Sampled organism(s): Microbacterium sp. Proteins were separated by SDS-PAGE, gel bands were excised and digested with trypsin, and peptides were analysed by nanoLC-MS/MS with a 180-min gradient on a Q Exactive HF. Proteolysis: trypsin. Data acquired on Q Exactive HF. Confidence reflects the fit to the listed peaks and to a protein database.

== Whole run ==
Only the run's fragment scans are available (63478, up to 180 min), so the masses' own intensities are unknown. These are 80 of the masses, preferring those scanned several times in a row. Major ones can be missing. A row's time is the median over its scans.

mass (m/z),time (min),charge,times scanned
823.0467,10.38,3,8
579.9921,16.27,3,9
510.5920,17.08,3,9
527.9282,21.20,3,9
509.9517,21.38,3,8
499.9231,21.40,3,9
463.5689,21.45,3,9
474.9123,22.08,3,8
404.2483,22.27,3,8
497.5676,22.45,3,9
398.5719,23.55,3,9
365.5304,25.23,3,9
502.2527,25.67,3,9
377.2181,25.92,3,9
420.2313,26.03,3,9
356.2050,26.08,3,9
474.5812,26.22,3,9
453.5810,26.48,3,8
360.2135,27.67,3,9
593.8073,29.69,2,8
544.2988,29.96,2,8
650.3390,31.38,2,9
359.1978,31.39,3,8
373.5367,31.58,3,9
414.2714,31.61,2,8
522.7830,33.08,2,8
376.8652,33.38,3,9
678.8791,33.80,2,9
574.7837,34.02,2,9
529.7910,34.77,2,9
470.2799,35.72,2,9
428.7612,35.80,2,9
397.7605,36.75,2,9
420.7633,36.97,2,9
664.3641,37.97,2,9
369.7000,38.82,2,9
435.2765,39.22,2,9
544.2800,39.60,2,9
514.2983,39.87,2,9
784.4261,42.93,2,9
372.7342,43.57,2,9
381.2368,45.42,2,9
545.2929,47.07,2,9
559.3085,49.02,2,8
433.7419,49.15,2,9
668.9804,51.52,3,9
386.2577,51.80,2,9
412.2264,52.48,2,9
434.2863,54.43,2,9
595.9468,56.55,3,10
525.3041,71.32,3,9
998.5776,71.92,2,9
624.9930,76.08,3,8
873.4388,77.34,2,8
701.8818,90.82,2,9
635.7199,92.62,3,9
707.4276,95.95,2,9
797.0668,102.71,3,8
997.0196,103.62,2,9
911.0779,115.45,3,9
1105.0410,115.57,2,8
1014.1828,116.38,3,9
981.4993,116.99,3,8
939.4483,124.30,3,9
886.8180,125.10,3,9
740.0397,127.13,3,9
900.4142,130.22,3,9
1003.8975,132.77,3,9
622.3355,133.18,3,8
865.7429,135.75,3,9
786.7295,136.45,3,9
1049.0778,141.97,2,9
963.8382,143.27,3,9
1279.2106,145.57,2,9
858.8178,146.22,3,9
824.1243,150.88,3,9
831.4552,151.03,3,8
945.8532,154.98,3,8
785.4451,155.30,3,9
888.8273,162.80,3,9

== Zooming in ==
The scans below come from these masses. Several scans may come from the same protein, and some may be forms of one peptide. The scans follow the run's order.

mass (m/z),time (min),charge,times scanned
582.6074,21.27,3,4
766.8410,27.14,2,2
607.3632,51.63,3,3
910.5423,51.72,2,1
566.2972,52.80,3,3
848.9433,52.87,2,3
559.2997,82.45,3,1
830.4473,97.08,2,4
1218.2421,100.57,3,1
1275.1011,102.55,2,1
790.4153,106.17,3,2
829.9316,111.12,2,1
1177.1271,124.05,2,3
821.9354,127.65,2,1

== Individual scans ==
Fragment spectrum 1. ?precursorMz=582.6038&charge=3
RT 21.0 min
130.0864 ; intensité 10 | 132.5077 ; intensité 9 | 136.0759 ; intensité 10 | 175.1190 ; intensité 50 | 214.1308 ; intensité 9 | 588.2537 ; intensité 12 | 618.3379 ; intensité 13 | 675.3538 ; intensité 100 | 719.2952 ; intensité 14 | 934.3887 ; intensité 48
Best candidate: GRMENMTNHGTGWVR
Confidence: 99%
Also possible: n/a
Matched peaks: 175.1190 = y1, 618.3379 = y5, 675.3538 = y6, 214.1308 = b2, 588.2537 = b5, 719.2952 = b6, 934.3887 = b8

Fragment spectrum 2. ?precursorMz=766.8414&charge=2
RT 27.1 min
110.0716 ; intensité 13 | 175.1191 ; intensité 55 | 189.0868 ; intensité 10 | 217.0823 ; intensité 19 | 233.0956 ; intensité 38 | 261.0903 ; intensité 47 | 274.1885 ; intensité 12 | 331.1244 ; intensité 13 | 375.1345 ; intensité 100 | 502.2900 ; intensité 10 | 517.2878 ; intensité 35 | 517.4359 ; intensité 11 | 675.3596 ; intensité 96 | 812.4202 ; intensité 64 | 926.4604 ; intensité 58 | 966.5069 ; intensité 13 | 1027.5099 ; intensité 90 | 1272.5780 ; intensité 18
Relative to scan 1, the neutral mass is about 213.12 Da lighter. Recurring here: scan 1's y1 and y6. Moved by the same mass: scan 1's b5 to 375.1345 (b3 here).
Best candidate: MENMTNHGTGWVR
Confidence: 99%
Also possible: n/a
Matched peaks: 175.1191 = y1, 274.1885 = y2, 517.2878 = y4, 675.3596 = y6, 812.4202 = y7, 926.4604 = y8, 1027.5099 = y9, 261.0903 = b2, 375.1345 = b3, 233.0956 = a2, 110.0716 = immonium H

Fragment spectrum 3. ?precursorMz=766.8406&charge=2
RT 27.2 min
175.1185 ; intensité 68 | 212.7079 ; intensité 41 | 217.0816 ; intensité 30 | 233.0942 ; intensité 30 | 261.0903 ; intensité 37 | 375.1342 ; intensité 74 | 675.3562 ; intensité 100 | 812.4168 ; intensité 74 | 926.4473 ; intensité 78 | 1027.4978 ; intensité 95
Same precursor as scan 2 and at about the same time. Recurring here: that scan's b2, b3, y1, y6, y7, y8 and y9.
Best candidate: MENMTNHGTGWVR
Confidence: 99%
Also possible: n/a
Matched peaks: 175.1185 = y1, 675.3562 = y6, 812.4168 = y7, 926.4473 = y8, 1027.4978 = y9, 261.0903 = b2, 375.1342 = b3, 233.0942 = a2

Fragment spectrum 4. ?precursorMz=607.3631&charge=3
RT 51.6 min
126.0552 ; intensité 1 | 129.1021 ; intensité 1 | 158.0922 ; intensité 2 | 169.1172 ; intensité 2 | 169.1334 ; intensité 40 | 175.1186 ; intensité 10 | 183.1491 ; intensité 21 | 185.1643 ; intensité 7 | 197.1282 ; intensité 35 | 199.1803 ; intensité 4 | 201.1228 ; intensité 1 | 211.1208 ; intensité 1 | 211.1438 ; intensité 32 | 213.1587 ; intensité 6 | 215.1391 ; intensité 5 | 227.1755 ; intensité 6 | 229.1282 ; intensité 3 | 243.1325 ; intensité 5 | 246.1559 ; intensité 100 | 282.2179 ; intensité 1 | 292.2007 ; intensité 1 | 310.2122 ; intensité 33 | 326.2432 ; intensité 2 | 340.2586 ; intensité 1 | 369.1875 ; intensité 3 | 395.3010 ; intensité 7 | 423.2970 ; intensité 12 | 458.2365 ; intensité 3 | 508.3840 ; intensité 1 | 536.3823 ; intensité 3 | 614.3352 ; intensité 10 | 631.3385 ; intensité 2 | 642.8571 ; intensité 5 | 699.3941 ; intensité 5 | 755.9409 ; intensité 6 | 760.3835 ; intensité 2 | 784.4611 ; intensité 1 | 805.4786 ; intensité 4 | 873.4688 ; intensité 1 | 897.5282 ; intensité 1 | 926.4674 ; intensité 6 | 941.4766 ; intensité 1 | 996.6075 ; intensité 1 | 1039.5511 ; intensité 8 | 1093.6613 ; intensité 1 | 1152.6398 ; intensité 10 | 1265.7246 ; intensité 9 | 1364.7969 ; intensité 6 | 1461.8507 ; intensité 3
Best candidate: LPVILLVNKTDRPDAR
Confidence: 99%
Also possible: n/a
Matched peaks: 175.1186 = y1, 246.1559 = y2, 458.2365 = y4, 614.3352 = y5, 642.8571 = y11++, 699.3941 = y12++, 755.9409 = y13++, 805.4786 = y14++, 211.1438 = b2, 310.2122 = b3, 423.2970 = b4, 536.3823 = b5, 158.0922 = y1-NH3, 229.1282 = y2-NH3, 941.4766 = y8-NH3, 292.2007 = b3-H2O, 183.1491 = a2, 282.2179 = a3, 395.3010 = a4, 508.3840 = a5, 169.1334 = internal PV-CO, 185.1643 = internal VI-CO, 197.1282 = internal PV, 199.1803 = internal IL-CO, 213.1587 = internal VI, 227.1755 = internal IL, 326.2432 = internal VIL, 340.2586 = internal ILL, 369.1875 = internal DRP

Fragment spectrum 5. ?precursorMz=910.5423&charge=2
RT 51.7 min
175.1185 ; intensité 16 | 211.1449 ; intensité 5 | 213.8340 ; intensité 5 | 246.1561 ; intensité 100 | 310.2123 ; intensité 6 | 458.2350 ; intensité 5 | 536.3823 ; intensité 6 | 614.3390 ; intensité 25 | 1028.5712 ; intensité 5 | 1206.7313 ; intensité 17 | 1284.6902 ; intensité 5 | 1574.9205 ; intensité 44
Same neutral mass as scan 4, in a different charge state and at about the same time. Shared peaks include that scan's b2, b3, b5, y1, y2, y4 and y5.
Best candidate: LPVILLVNKTDRPDAR
Confidence: 90%
Also possible: n/a
Matched peaks: 175.1185 = y1, 246.1561 = y2, 458.2350 = y4, 614.3390 = y5, 1284.6902 = y11, 211.1449 = b2, 310.2123 = b3, 536.3823 = b5, 1206.7313 = b11, 1574.9205 = b14

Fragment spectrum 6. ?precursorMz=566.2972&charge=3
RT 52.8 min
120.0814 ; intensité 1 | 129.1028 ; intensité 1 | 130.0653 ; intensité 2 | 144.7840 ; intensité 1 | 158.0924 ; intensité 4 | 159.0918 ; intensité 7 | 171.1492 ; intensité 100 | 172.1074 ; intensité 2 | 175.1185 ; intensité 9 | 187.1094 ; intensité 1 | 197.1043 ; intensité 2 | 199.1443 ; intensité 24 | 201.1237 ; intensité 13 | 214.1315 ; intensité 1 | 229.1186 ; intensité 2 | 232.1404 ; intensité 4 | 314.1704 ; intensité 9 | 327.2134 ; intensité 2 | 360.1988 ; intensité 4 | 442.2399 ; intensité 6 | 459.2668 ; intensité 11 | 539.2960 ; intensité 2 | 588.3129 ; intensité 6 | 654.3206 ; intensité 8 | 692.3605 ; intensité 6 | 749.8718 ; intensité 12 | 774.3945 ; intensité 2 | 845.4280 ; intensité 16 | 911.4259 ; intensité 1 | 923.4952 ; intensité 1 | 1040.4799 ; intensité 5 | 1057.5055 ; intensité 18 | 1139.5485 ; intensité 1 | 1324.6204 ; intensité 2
Best candidate: VVDIGRPDAWEVQGR
Confidence: 99%
Also possible: n/a
Matched peaks: 175.1185 = y1, 232.1404 = y2, 360.1988 = y3, 459.2668 = y4, 588.3129 = y5, 774.3945 = y6, 845.4280 = y7, 1057.5055 = y9, 692.3605 = y12++, 749.8718 = y13++, 199.1443 = b2, 314.1704 = b3, 923.4952 = b9, 158.0924 = y1-NH3, 214.1315 = y2-H2O, 442.2399 = y4-NH3, 1040.4799 = y9-NH3, 171.1492 = a2, 201.1237 = internal DI-CO, 229.1186 = internal DI, 327.2134 = internal IGR, 159.0918 = immonium W

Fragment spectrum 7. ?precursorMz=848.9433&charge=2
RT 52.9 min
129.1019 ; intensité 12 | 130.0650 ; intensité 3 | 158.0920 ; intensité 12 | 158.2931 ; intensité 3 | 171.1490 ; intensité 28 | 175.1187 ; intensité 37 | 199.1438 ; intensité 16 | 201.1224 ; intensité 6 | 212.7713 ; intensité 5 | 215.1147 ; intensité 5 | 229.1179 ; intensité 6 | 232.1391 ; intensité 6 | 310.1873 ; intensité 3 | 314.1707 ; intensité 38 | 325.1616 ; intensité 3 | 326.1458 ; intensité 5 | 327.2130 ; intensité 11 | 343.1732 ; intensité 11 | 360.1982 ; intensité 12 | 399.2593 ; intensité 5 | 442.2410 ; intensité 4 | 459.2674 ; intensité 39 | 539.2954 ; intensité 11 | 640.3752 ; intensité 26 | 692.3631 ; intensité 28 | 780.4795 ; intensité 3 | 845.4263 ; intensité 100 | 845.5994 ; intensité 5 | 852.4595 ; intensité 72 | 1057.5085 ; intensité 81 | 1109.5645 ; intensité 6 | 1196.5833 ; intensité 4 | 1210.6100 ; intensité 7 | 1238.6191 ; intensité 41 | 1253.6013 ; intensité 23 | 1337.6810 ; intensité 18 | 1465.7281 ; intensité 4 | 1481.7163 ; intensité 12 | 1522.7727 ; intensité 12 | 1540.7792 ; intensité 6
Same neutral mass as scan 6, in a different charge state and at about the same time. Recurring here: scan 6's b3, y1, y2, y3, y4, y7, y9 and y12++.
Best candidate: VVDIGRPDAWEVQGR
Confidence: 99%
Also possible: n/a
Matched peaks: 175.1187 = y1, 232.1391 = y2, 360.1982 = y3, 459.2674 = y4, 845.4263 = y7, 1057.5085 = y9, 692.3631 = y12++, 199.1438 = b2, 314.1707 = b3, 640.3752 = b6, 852.4595 = b8, 1109.5645 = b10, 1238.6191 = b11, 1337.6810 = b12, 1465.7281 = b13, 1522.7727 = b14, 158.0920 = y1-NH3, 215.1147 = y2-NH3, 343.1732 = y3-NH3, 442.2410 = y4-NH3, 1196.5833 = y10-NH3, 1253.6013 = y11-NH3, 1481.7163 = y13-NH3, 171.1490 = a2, 201.1224 = internal DI-CO, 229.1179 = internal DI, 327.2130 = internal IGR

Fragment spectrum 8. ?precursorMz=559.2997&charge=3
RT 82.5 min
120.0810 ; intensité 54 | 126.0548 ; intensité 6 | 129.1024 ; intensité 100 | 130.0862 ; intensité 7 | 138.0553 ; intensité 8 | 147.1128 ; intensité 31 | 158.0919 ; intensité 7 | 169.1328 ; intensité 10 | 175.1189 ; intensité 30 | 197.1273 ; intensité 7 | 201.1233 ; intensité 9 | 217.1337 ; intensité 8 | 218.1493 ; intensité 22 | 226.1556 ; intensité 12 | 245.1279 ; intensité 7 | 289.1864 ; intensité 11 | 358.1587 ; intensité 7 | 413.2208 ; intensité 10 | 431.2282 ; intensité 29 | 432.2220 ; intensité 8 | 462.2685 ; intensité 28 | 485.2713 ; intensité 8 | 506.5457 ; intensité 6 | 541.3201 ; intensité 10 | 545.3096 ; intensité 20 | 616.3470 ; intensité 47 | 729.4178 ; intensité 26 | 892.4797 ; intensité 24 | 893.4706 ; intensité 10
Best candidate: QGVVTPFAM[Oxidation]IALQER
Confidence: 90%
Also possible: n/a
Matched peaks: 175.1189 = y1, 432.2220 = y3, 545.3096 = y4, 616.3470 = y5, 729.4178 = y6, 485.2713 = b5, 158.0919 = a2, 120.0810 = immonium F

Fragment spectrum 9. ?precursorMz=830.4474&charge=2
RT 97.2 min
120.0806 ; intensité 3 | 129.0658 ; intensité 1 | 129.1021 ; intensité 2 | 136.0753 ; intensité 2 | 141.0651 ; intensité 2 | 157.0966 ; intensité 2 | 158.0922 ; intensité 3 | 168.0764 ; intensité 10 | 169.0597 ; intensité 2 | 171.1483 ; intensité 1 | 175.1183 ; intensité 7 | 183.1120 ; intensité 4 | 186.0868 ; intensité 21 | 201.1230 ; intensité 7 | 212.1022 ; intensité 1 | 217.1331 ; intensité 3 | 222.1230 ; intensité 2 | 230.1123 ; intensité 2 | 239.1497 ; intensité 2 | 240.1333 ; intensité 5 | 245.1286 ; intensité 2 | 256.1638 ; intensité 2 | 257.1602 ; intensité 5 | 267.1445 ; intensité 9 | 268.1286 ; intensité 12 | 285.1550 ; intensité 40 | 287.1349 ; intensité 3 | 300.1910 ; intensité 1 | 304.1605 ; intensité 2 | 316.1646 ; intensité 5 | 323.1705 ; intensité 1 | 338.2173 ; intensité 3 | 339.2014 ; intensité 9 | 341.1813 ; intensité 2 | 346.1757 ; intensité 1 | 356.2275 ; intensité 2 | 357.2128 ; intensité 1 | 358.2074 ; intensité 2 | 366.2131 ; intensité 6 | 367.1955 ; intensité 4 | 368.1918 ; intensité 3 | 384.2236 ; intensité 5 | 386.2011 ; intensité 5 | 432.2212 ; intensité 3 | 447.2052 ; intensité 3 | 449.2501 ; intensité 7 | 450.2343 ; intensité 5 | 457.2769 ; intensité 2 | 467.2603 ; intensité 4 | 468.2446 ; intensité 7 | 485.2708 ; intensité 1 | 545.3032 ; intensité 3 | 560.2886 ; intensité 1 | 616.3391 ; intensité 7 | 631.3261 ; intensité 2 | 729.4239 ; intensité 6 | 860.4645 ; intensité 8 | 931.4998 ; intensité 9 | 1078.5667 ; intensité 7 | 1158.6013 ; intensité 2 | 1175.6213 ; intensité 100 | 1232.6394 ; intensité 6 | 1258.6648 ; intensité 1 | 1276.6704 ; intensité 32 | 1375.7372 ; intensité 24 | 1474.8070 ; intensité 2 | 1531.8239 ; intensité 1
Compared with scan 8, the neutral mass is about 16.00 Da lighter. Recurring here: that scan's b5, y1, y3, y4, y5 and y6.
Best candidate: QGVVTPFAMIALQER
Confidence: 99%
Also possible: n/a
Matched peaks: 175.1183 = y1, 304.1605 = y2, 432.2212 = y3, 545.3032 = y4, 616.3391 = y5, 729.4239 = y6, 860.4645 = y7, 931.4998 = y8, 1078.5667 = y9, 1175.6213 = y10, 1276.6704 = y11, 1375.7372 = y12, 1474.8070 = y13, 1531.8239 = y14, 186.0868 = b2, 285.1550 = b3, 384.2236 = b4, 485.2708 = b5, 287.1349 = y2-NH3, 1158.6013 = y10-NH3, 1258.6648 = y11-H2O, 168.0764 = b2-H2O, 169.0597 = b2-NH3, 267.1445 = b3-H2O, 268.1286 = b3-NH3, 366.2131 = b4-H2O, 367.1955 = b4-NH3, 467.2603 = b5-H2O, 468.2446 = b5-NH3, 158.0922 = a2, 257.1602 = a3, 356.2275 = a4, 457.2769 = a5, 129.1021 = internal GV-CO, 157.0966 = internal GV, 183.1120 = internal VT-H2O, 201.1230 = internal VT, 217.1331 = internal PF-CO, 245.1286 = internal PF, 256.1638 = internal GVV, 300.1910 = internal VVT, 316.1646 = internal PFA, 346.1757 = internal TPF, 357.2128 = internal GVVT, 447.2052 = internal PFAM, 560.2886 = internal PFAMI, 631.3261 = internal PFAMIA, 120.0806 = immonium F

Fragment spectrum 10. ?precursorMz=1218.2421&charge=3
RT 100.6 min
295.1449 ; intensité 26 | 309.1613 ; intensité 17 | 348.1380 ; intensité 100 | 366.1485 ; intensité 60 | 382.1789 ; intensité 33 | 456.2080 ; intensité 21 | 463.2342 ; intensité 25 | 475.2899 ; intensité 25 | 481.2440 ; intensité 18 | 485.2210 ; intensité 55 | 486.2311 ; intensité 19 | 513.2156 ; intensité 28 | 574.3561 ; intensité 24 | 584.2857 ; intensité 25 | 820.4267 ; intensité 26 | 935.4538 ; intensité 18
Best candidate: MSFFVQPTQEVYEGMVIGENSRADDMDVNITK picked at isotope +2
Confidence: 55%
Also possible: n/a
Matched peaks: 475.2899 = y4, 574.3561 = y5, 820.4267 = y7, 935.4538 = y8, 366.1485 = b3, 513.2156 = b4, 348.1380 = b3-H2O, 485.2210 = a4, 295.1449 = internal FF, 382.1789 = internal SFF, 456.2080 = internal PTQE, 481.2440 = internal SFFV

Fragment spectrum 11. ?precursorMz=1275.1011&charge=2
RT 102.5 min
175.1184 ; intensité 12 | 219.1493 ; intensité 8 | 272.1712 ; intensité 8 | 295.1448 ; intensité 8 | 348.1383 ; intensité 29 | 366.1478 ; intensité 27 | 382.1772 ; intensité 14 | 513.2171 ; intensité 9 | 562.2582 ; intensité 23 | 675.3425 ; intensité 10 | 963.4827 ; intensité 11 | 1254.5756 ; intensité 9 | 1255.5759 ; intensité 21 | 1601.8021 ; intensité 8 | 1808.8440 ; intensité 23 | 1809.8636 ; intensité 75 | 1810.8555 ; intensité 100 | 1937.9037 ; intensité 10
Best candidate: MSFFVQPTQEVYEGMVIGENSR picked at isotope +1
Confidence: 85%
Also possible: n/a
Matched peaks: 175.1184 = y1, 562.2582 = y5, 675.3425 = y6, 1254.5756 = y11, 1808.8440 = y16, 366.1478 = b3, 513.2171 = b4, 348.1383 = b3-H2O, 382.1772 = internal SFF, 1255.5759 = y11 iso1

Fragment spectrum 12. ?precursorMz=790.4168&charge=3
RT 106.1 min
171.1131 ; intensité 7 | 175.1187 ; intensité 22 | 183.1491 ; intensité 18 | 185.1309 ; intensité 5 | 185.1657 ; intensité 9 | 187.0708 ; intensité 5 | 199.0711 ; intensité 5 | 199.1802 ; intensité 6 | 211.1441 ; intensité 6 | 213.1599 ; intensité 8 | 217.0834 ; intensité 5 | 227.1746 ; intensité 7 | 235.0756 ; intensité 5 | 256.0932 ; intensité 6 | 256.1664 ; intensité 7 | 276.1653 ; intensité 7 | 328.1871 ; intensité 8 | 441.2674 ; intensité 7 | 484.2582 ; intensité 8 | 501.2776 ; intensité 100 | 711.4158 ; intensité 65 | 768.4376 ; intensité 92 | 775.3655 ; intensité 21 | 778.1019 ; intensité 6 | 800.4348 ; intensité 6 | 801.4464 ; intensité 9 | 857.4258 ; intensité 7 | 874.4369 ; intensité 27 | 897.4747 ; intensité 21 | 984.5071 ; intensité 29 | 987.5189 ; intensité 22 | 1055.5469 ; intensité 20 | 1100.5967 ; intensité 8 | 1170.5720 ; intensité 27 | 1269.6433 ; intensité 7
Best candidate: GLSM[Oxidation]VDGVVLLVDASEGPLPQTR
Confidence: 99%
Also possible: n/a
Matched peaks: 175.1187 = y1, 276.1653 = y2, 501.2776 = y4, 711.4158 = y6, 768.4376 = y7, 897.4747 = y8, 984.5071 = y9, 1055.5469 = y10, 1170.5720 = y11, 1269.6433 = y12, 171.1131 = b2, 775.3655 = b8, 874.4369 = b9, 987.5189 = b10, 1100.5967 = b11, 484.2582 = y4-NH3, 183.1491 = internal PL-CO, 185.1657 = internal VL-CO, 187.0708 = internal DA, 199.0711 = internal SE-H2O, 199.1802 = internal LL-CO, 211.1441 = internal PL, 213.1599 = internal VL, 217.0834 = internal SE, 227.1746 = internal LL, 235.0756 = internal SM[Oxidation], 256.1664 = internal GVV, 328.1871 = internal LVD, 441.2674 = internal LLVD

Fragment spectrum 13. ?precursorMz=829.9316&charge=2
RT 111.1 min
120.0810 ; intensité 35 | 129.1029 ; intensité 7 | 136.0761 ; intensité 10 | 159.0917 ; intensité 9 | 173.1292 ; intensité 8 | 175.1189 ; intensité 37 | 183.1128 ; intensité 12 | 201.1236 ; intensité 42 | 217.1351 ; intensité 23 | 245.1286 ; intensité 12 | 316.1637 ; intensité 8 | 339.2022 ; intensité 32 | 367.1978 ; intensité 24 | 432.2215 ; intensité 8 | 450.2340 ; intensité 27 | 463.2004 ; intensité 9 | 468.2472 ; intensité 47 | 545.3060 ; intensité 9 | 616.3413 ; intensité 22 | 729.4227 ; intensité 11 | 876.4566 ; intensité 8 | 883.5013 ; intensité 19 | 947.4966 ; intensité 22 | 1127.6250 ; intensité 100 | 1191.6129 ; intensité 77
Relative to scan 8, the neutral mass is about 17.03 Da lighter. The peaks in common include that scan's y1, y3, y4, y5 and y6. Shifted by that mass: scan 8's b5 to 468.2472.
Best candidate: [Gln->pyro-Glu]-QGVVTPFAM[Oxidation]IALQER
Confidence: 99%
Also possible: n/a
Matched peaks: 175.1189 = y1, 432.2215 = y3, 545.3060 = y4, 616.3413 = y5, 729.4227 = y6, 876.4566 = y7, 947.4966 = y8, 1191.6129 = y10, 367.1978 = b4, 468.2472 = b5, 883.5013 = y8-CH4SO, 1127.6250 = y10-CH4SO, 450.2340 = b5-H2O, 339.2022 = a4, 173.1292 = internal VT-CO, 183.1128 = internal VT-H2O, 201.1236 = internal VT, 217.1351 = internal PF-CO, 245.1286 = internal PF, 316.1637 = internal PFA, 463.2004 = internal PFAM[Oxidation], 120.0810 = immonium F

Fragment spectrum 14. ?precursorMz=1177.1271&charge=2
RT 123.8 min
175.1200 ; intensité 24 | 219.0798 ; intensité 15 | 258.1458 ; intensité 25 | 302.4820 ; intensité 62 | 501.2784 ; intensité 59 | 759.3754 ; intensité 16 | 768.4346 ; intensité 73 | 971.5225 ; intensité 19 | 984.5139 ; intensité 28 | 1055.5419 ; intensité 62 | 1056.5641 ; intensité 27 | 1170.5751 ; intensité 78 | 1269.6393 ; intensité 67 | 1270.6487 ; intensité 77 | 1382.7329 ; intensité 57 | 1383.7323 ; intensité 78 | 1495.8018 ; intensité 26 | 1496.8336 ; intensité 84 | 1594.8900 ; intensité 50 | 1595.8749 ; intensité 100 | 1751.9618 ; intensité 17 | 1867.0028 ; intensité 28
Relative to scan 12, the neutral mass is about 15.99 Da lighter. The peaks in common include that scan's y1, y4, y7, y9, y10, y11 and y12. Shifted by that mass: that scan's b8 to 759.3754, b10 to 971.5225.
Best candidate: GLSMVDGVVLLVDASEGPLPQTR
Confidence: 99%
Also possible: n/a
Matched peaks: 175.1200 = y1, 501.2784 = y4, 768.4346 = y7, 984.5139 = y9, 1055.5419 = y10, 1170.5751 = y11, 1269.6393 = y12, 1382.7329 = y13, 1495.8018 = y14, 1594.8900 = y15, 258.1458 = b3, 759.3754 = b8, 971.5225 = b10, 219.0798 = internal SM, 1270.6487 = y12 iso1, 1383.7323 = y13 iso1

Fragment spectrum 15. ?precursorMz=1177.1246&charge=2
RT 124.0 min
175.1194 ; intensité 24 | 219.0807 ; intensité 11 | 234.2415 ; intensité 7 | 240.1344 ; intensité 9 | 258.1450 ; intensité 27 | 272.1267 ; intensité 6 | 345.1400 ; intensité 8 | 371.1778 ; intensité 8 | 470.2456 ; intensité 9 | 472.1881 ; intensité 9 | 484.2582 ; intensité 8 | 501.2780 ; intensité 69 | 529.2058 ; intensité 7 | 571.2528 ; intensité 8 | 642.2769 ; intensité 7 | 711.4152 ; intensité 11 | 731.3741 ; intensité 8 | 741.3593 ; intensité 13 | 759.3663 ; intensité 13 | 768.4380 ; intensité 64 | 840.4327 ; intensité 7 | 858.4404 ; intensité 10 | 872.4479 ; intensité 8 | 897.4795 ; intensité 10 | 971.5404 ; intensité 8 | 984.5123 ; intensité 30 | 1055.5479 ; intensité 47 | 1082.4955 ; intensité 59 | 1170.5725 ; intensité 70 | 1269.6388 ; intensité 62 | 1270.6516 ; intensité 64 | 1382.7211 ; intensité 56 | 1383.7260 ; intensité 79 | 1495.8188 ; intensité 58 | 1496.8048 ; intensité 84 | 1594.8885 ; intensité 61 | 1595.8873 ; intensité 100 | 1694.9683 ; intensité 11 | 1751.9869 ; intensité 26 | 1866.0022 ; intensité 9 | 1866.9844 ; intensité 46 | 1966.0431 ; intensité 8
The same precursor as scan 14 and at about the same time. The peaks in common include that scan's y7, y9, y10, y11, y12, y13, y14 and y15.
Best candidate: GLSMVDGVVLLVDASEGPLPQTR
Confidence: 99%
Also possible: n/a
Matched peaks: 175.1194 = y1, 501.2780 = y4, 711.4152 = y6, 768.4380 = y7, 897.4795 = y8, 984.5123 = y9, 1055.5479 = y10, 1170.5725 = y11, 1269.6388 = y12, 1382.7211 = y13, 1495.8188 = y14, 1594.8885 = y15, 1866.0022 = y18, 258.1450 = b3, 759.3663 = b8, 858.4404 = b9, 240.1344 = b3-H2O, 371.1778 = b4-H2O, 470.2456 = b5-H2O, 741.3593 = b8-H2O, 840.4327 = b9-H2O, 731.3741 = a8, 219.0807 = internal SM, 272.1267 = internal VDG, 345.1400 = internal ASEG, 1270.6516 = y12 iso1, 1383.7260 = y13 iso1, 1595.8873 = y15 iso1

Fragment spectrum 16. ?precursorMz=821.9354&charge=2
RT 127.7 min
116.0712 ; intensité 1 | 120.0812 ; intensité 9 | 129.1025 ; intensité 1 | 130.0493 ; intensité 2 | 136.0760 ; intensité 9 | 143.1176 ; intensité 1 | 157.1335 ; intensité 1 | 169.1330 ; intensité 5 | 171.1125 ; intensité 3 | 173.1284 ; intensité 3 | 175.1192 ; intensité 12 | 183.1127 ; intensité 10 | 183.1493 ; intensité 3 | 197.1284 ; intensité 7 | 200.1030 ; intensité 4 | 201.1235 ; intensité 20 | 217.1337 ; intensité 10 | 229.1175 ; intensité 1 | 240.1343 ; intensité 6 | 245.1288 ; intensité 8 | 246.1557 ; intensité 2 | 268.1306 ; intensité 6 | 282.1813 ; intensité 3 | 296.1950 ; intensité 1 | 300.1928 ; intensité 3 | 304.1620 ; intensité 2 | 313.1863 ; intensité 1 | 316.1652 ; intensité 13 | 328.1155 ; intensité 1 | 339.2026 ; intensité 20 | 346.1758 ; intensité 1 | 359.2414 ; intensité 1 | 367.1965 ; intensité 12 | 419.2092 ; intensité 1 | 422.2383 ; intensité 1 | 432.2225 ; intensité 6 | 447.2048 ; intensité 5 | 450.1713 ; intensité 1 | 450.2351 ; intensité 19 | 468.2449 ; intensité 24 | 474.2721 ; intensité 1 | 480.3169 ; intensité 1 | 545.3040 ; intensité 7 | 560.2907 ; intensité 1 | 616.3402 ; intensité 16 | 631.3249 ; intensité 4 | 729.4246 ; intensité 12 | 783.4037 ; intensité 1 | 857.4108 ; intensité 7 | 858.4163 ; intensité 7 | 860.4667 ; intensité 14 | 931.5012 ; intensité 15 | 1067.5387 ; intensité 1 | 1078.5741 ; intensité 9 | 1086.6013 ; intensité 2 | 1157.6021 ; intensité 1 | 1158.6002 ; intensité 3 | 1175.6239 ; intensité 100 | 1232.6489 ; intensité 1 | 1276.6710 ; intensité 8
Relative to scan 13, this peptide measures about 15.99 Da lighter. Recurring here: scan 13's b4, b5, y1, y3, y4, y5 and y6. Shifted by that mass: that scan's y7 to 860.4667, y8 to 931.5012, y10 to 1175.6239.
Best candidate: [Gln->pyro-Glu]-QGVVTPFAMIALQER
Confidence: 99%
Also possible: n/a
Matched peaks: 175.1192 = y1, 304.1620 = y2, 432.2225 = y3, 545.3040 = y4, 616.3402 = y5, 729.4246 = y6, 860.4667 = y7, 931.5012 = y8, 1078.5741 = y9, 1175.6239 = y10, 1276.6710 = y11, 268.1306 = b3, 367.1965 = b4, 468.2449 = b5, 783.4037 = b8, 1157.6021 = y10-H2O, 1158.6002 = y10-NH3, 450.2351 = b5-H2O, 240.1343 = a3, 339.2026 = a4, 173.1284 = internal VT-CO, 183.1127 = internal VT-H2O, 201.1235 = internal VT, 217.1337 = internal PF-CO, 245.1288 = internal PF, 282.1813 = internal VVT-H2O, 300.1928 = internal VVT, 313.1863 = internal ALQ, 316.1652 = internal PFA, 346.1758 = internal TPF, 447.2048 = internal PFAM, 560.2907 = internal PFAMI, 631.3249 = internal PFAMIA, 120.0812 = immonium F

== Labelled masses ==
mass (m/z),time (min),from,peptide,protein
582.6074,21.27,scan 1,GRMENMTNHGTGWVR,typA
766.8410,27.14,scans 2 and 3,MENMTNHGTGWVR,typA
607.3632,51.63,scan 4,LPVILLVNKTDRPDAR,typA
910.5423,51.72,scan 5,LPVILLVNKTDRPDAR,typA
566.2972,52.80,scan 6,VVDIGRPDAWEVQGR,typA
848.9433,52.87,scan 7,VVDIGRPDAWEVQGR,typA
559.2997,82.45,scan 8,QGVVTPFAM[Oxidation]IALQER,typA
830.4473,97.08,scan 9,QGVVTPFAMIALQER,typA
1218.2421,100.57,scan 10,MSFFVQPTQEVYEGMVIGENSRADDMDVNITK picked at isotope +2 (uncertain),"typA, if the peptide is right"
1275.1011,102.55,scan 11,MSFFVQPTQEVYEGMVIGENSR picked at isotope +1,typA
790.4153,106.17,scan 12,GLSM[Oxidation]VDGVVLLVDASEGPLPQTR,typA
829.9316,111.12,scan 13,[Gln->pyro-Glu]-QGVVTPFAM[Oxidation]IALQER,typA
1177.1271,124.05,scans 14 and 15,GLSMVDGVVLLVDASEGPLPQTR,typA
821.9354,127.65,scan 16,[Gln->pyro-Glu]-QGVVTPFAMIALQER,typA

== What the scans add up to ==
- Scans 1, 2, 3, 4, 5, 6, 7, 8, 9, 11, 12, 13, 14, 15 and 16: 7 peptides of Translational GTPase TypA (typA, A0ACD4B2Q7, Microbacterium maritypicum). These scans cover residues 99-121, 132-147, 374-388, 451-465 and 519-555 of its 637 residues. Scan 10 may belong here too.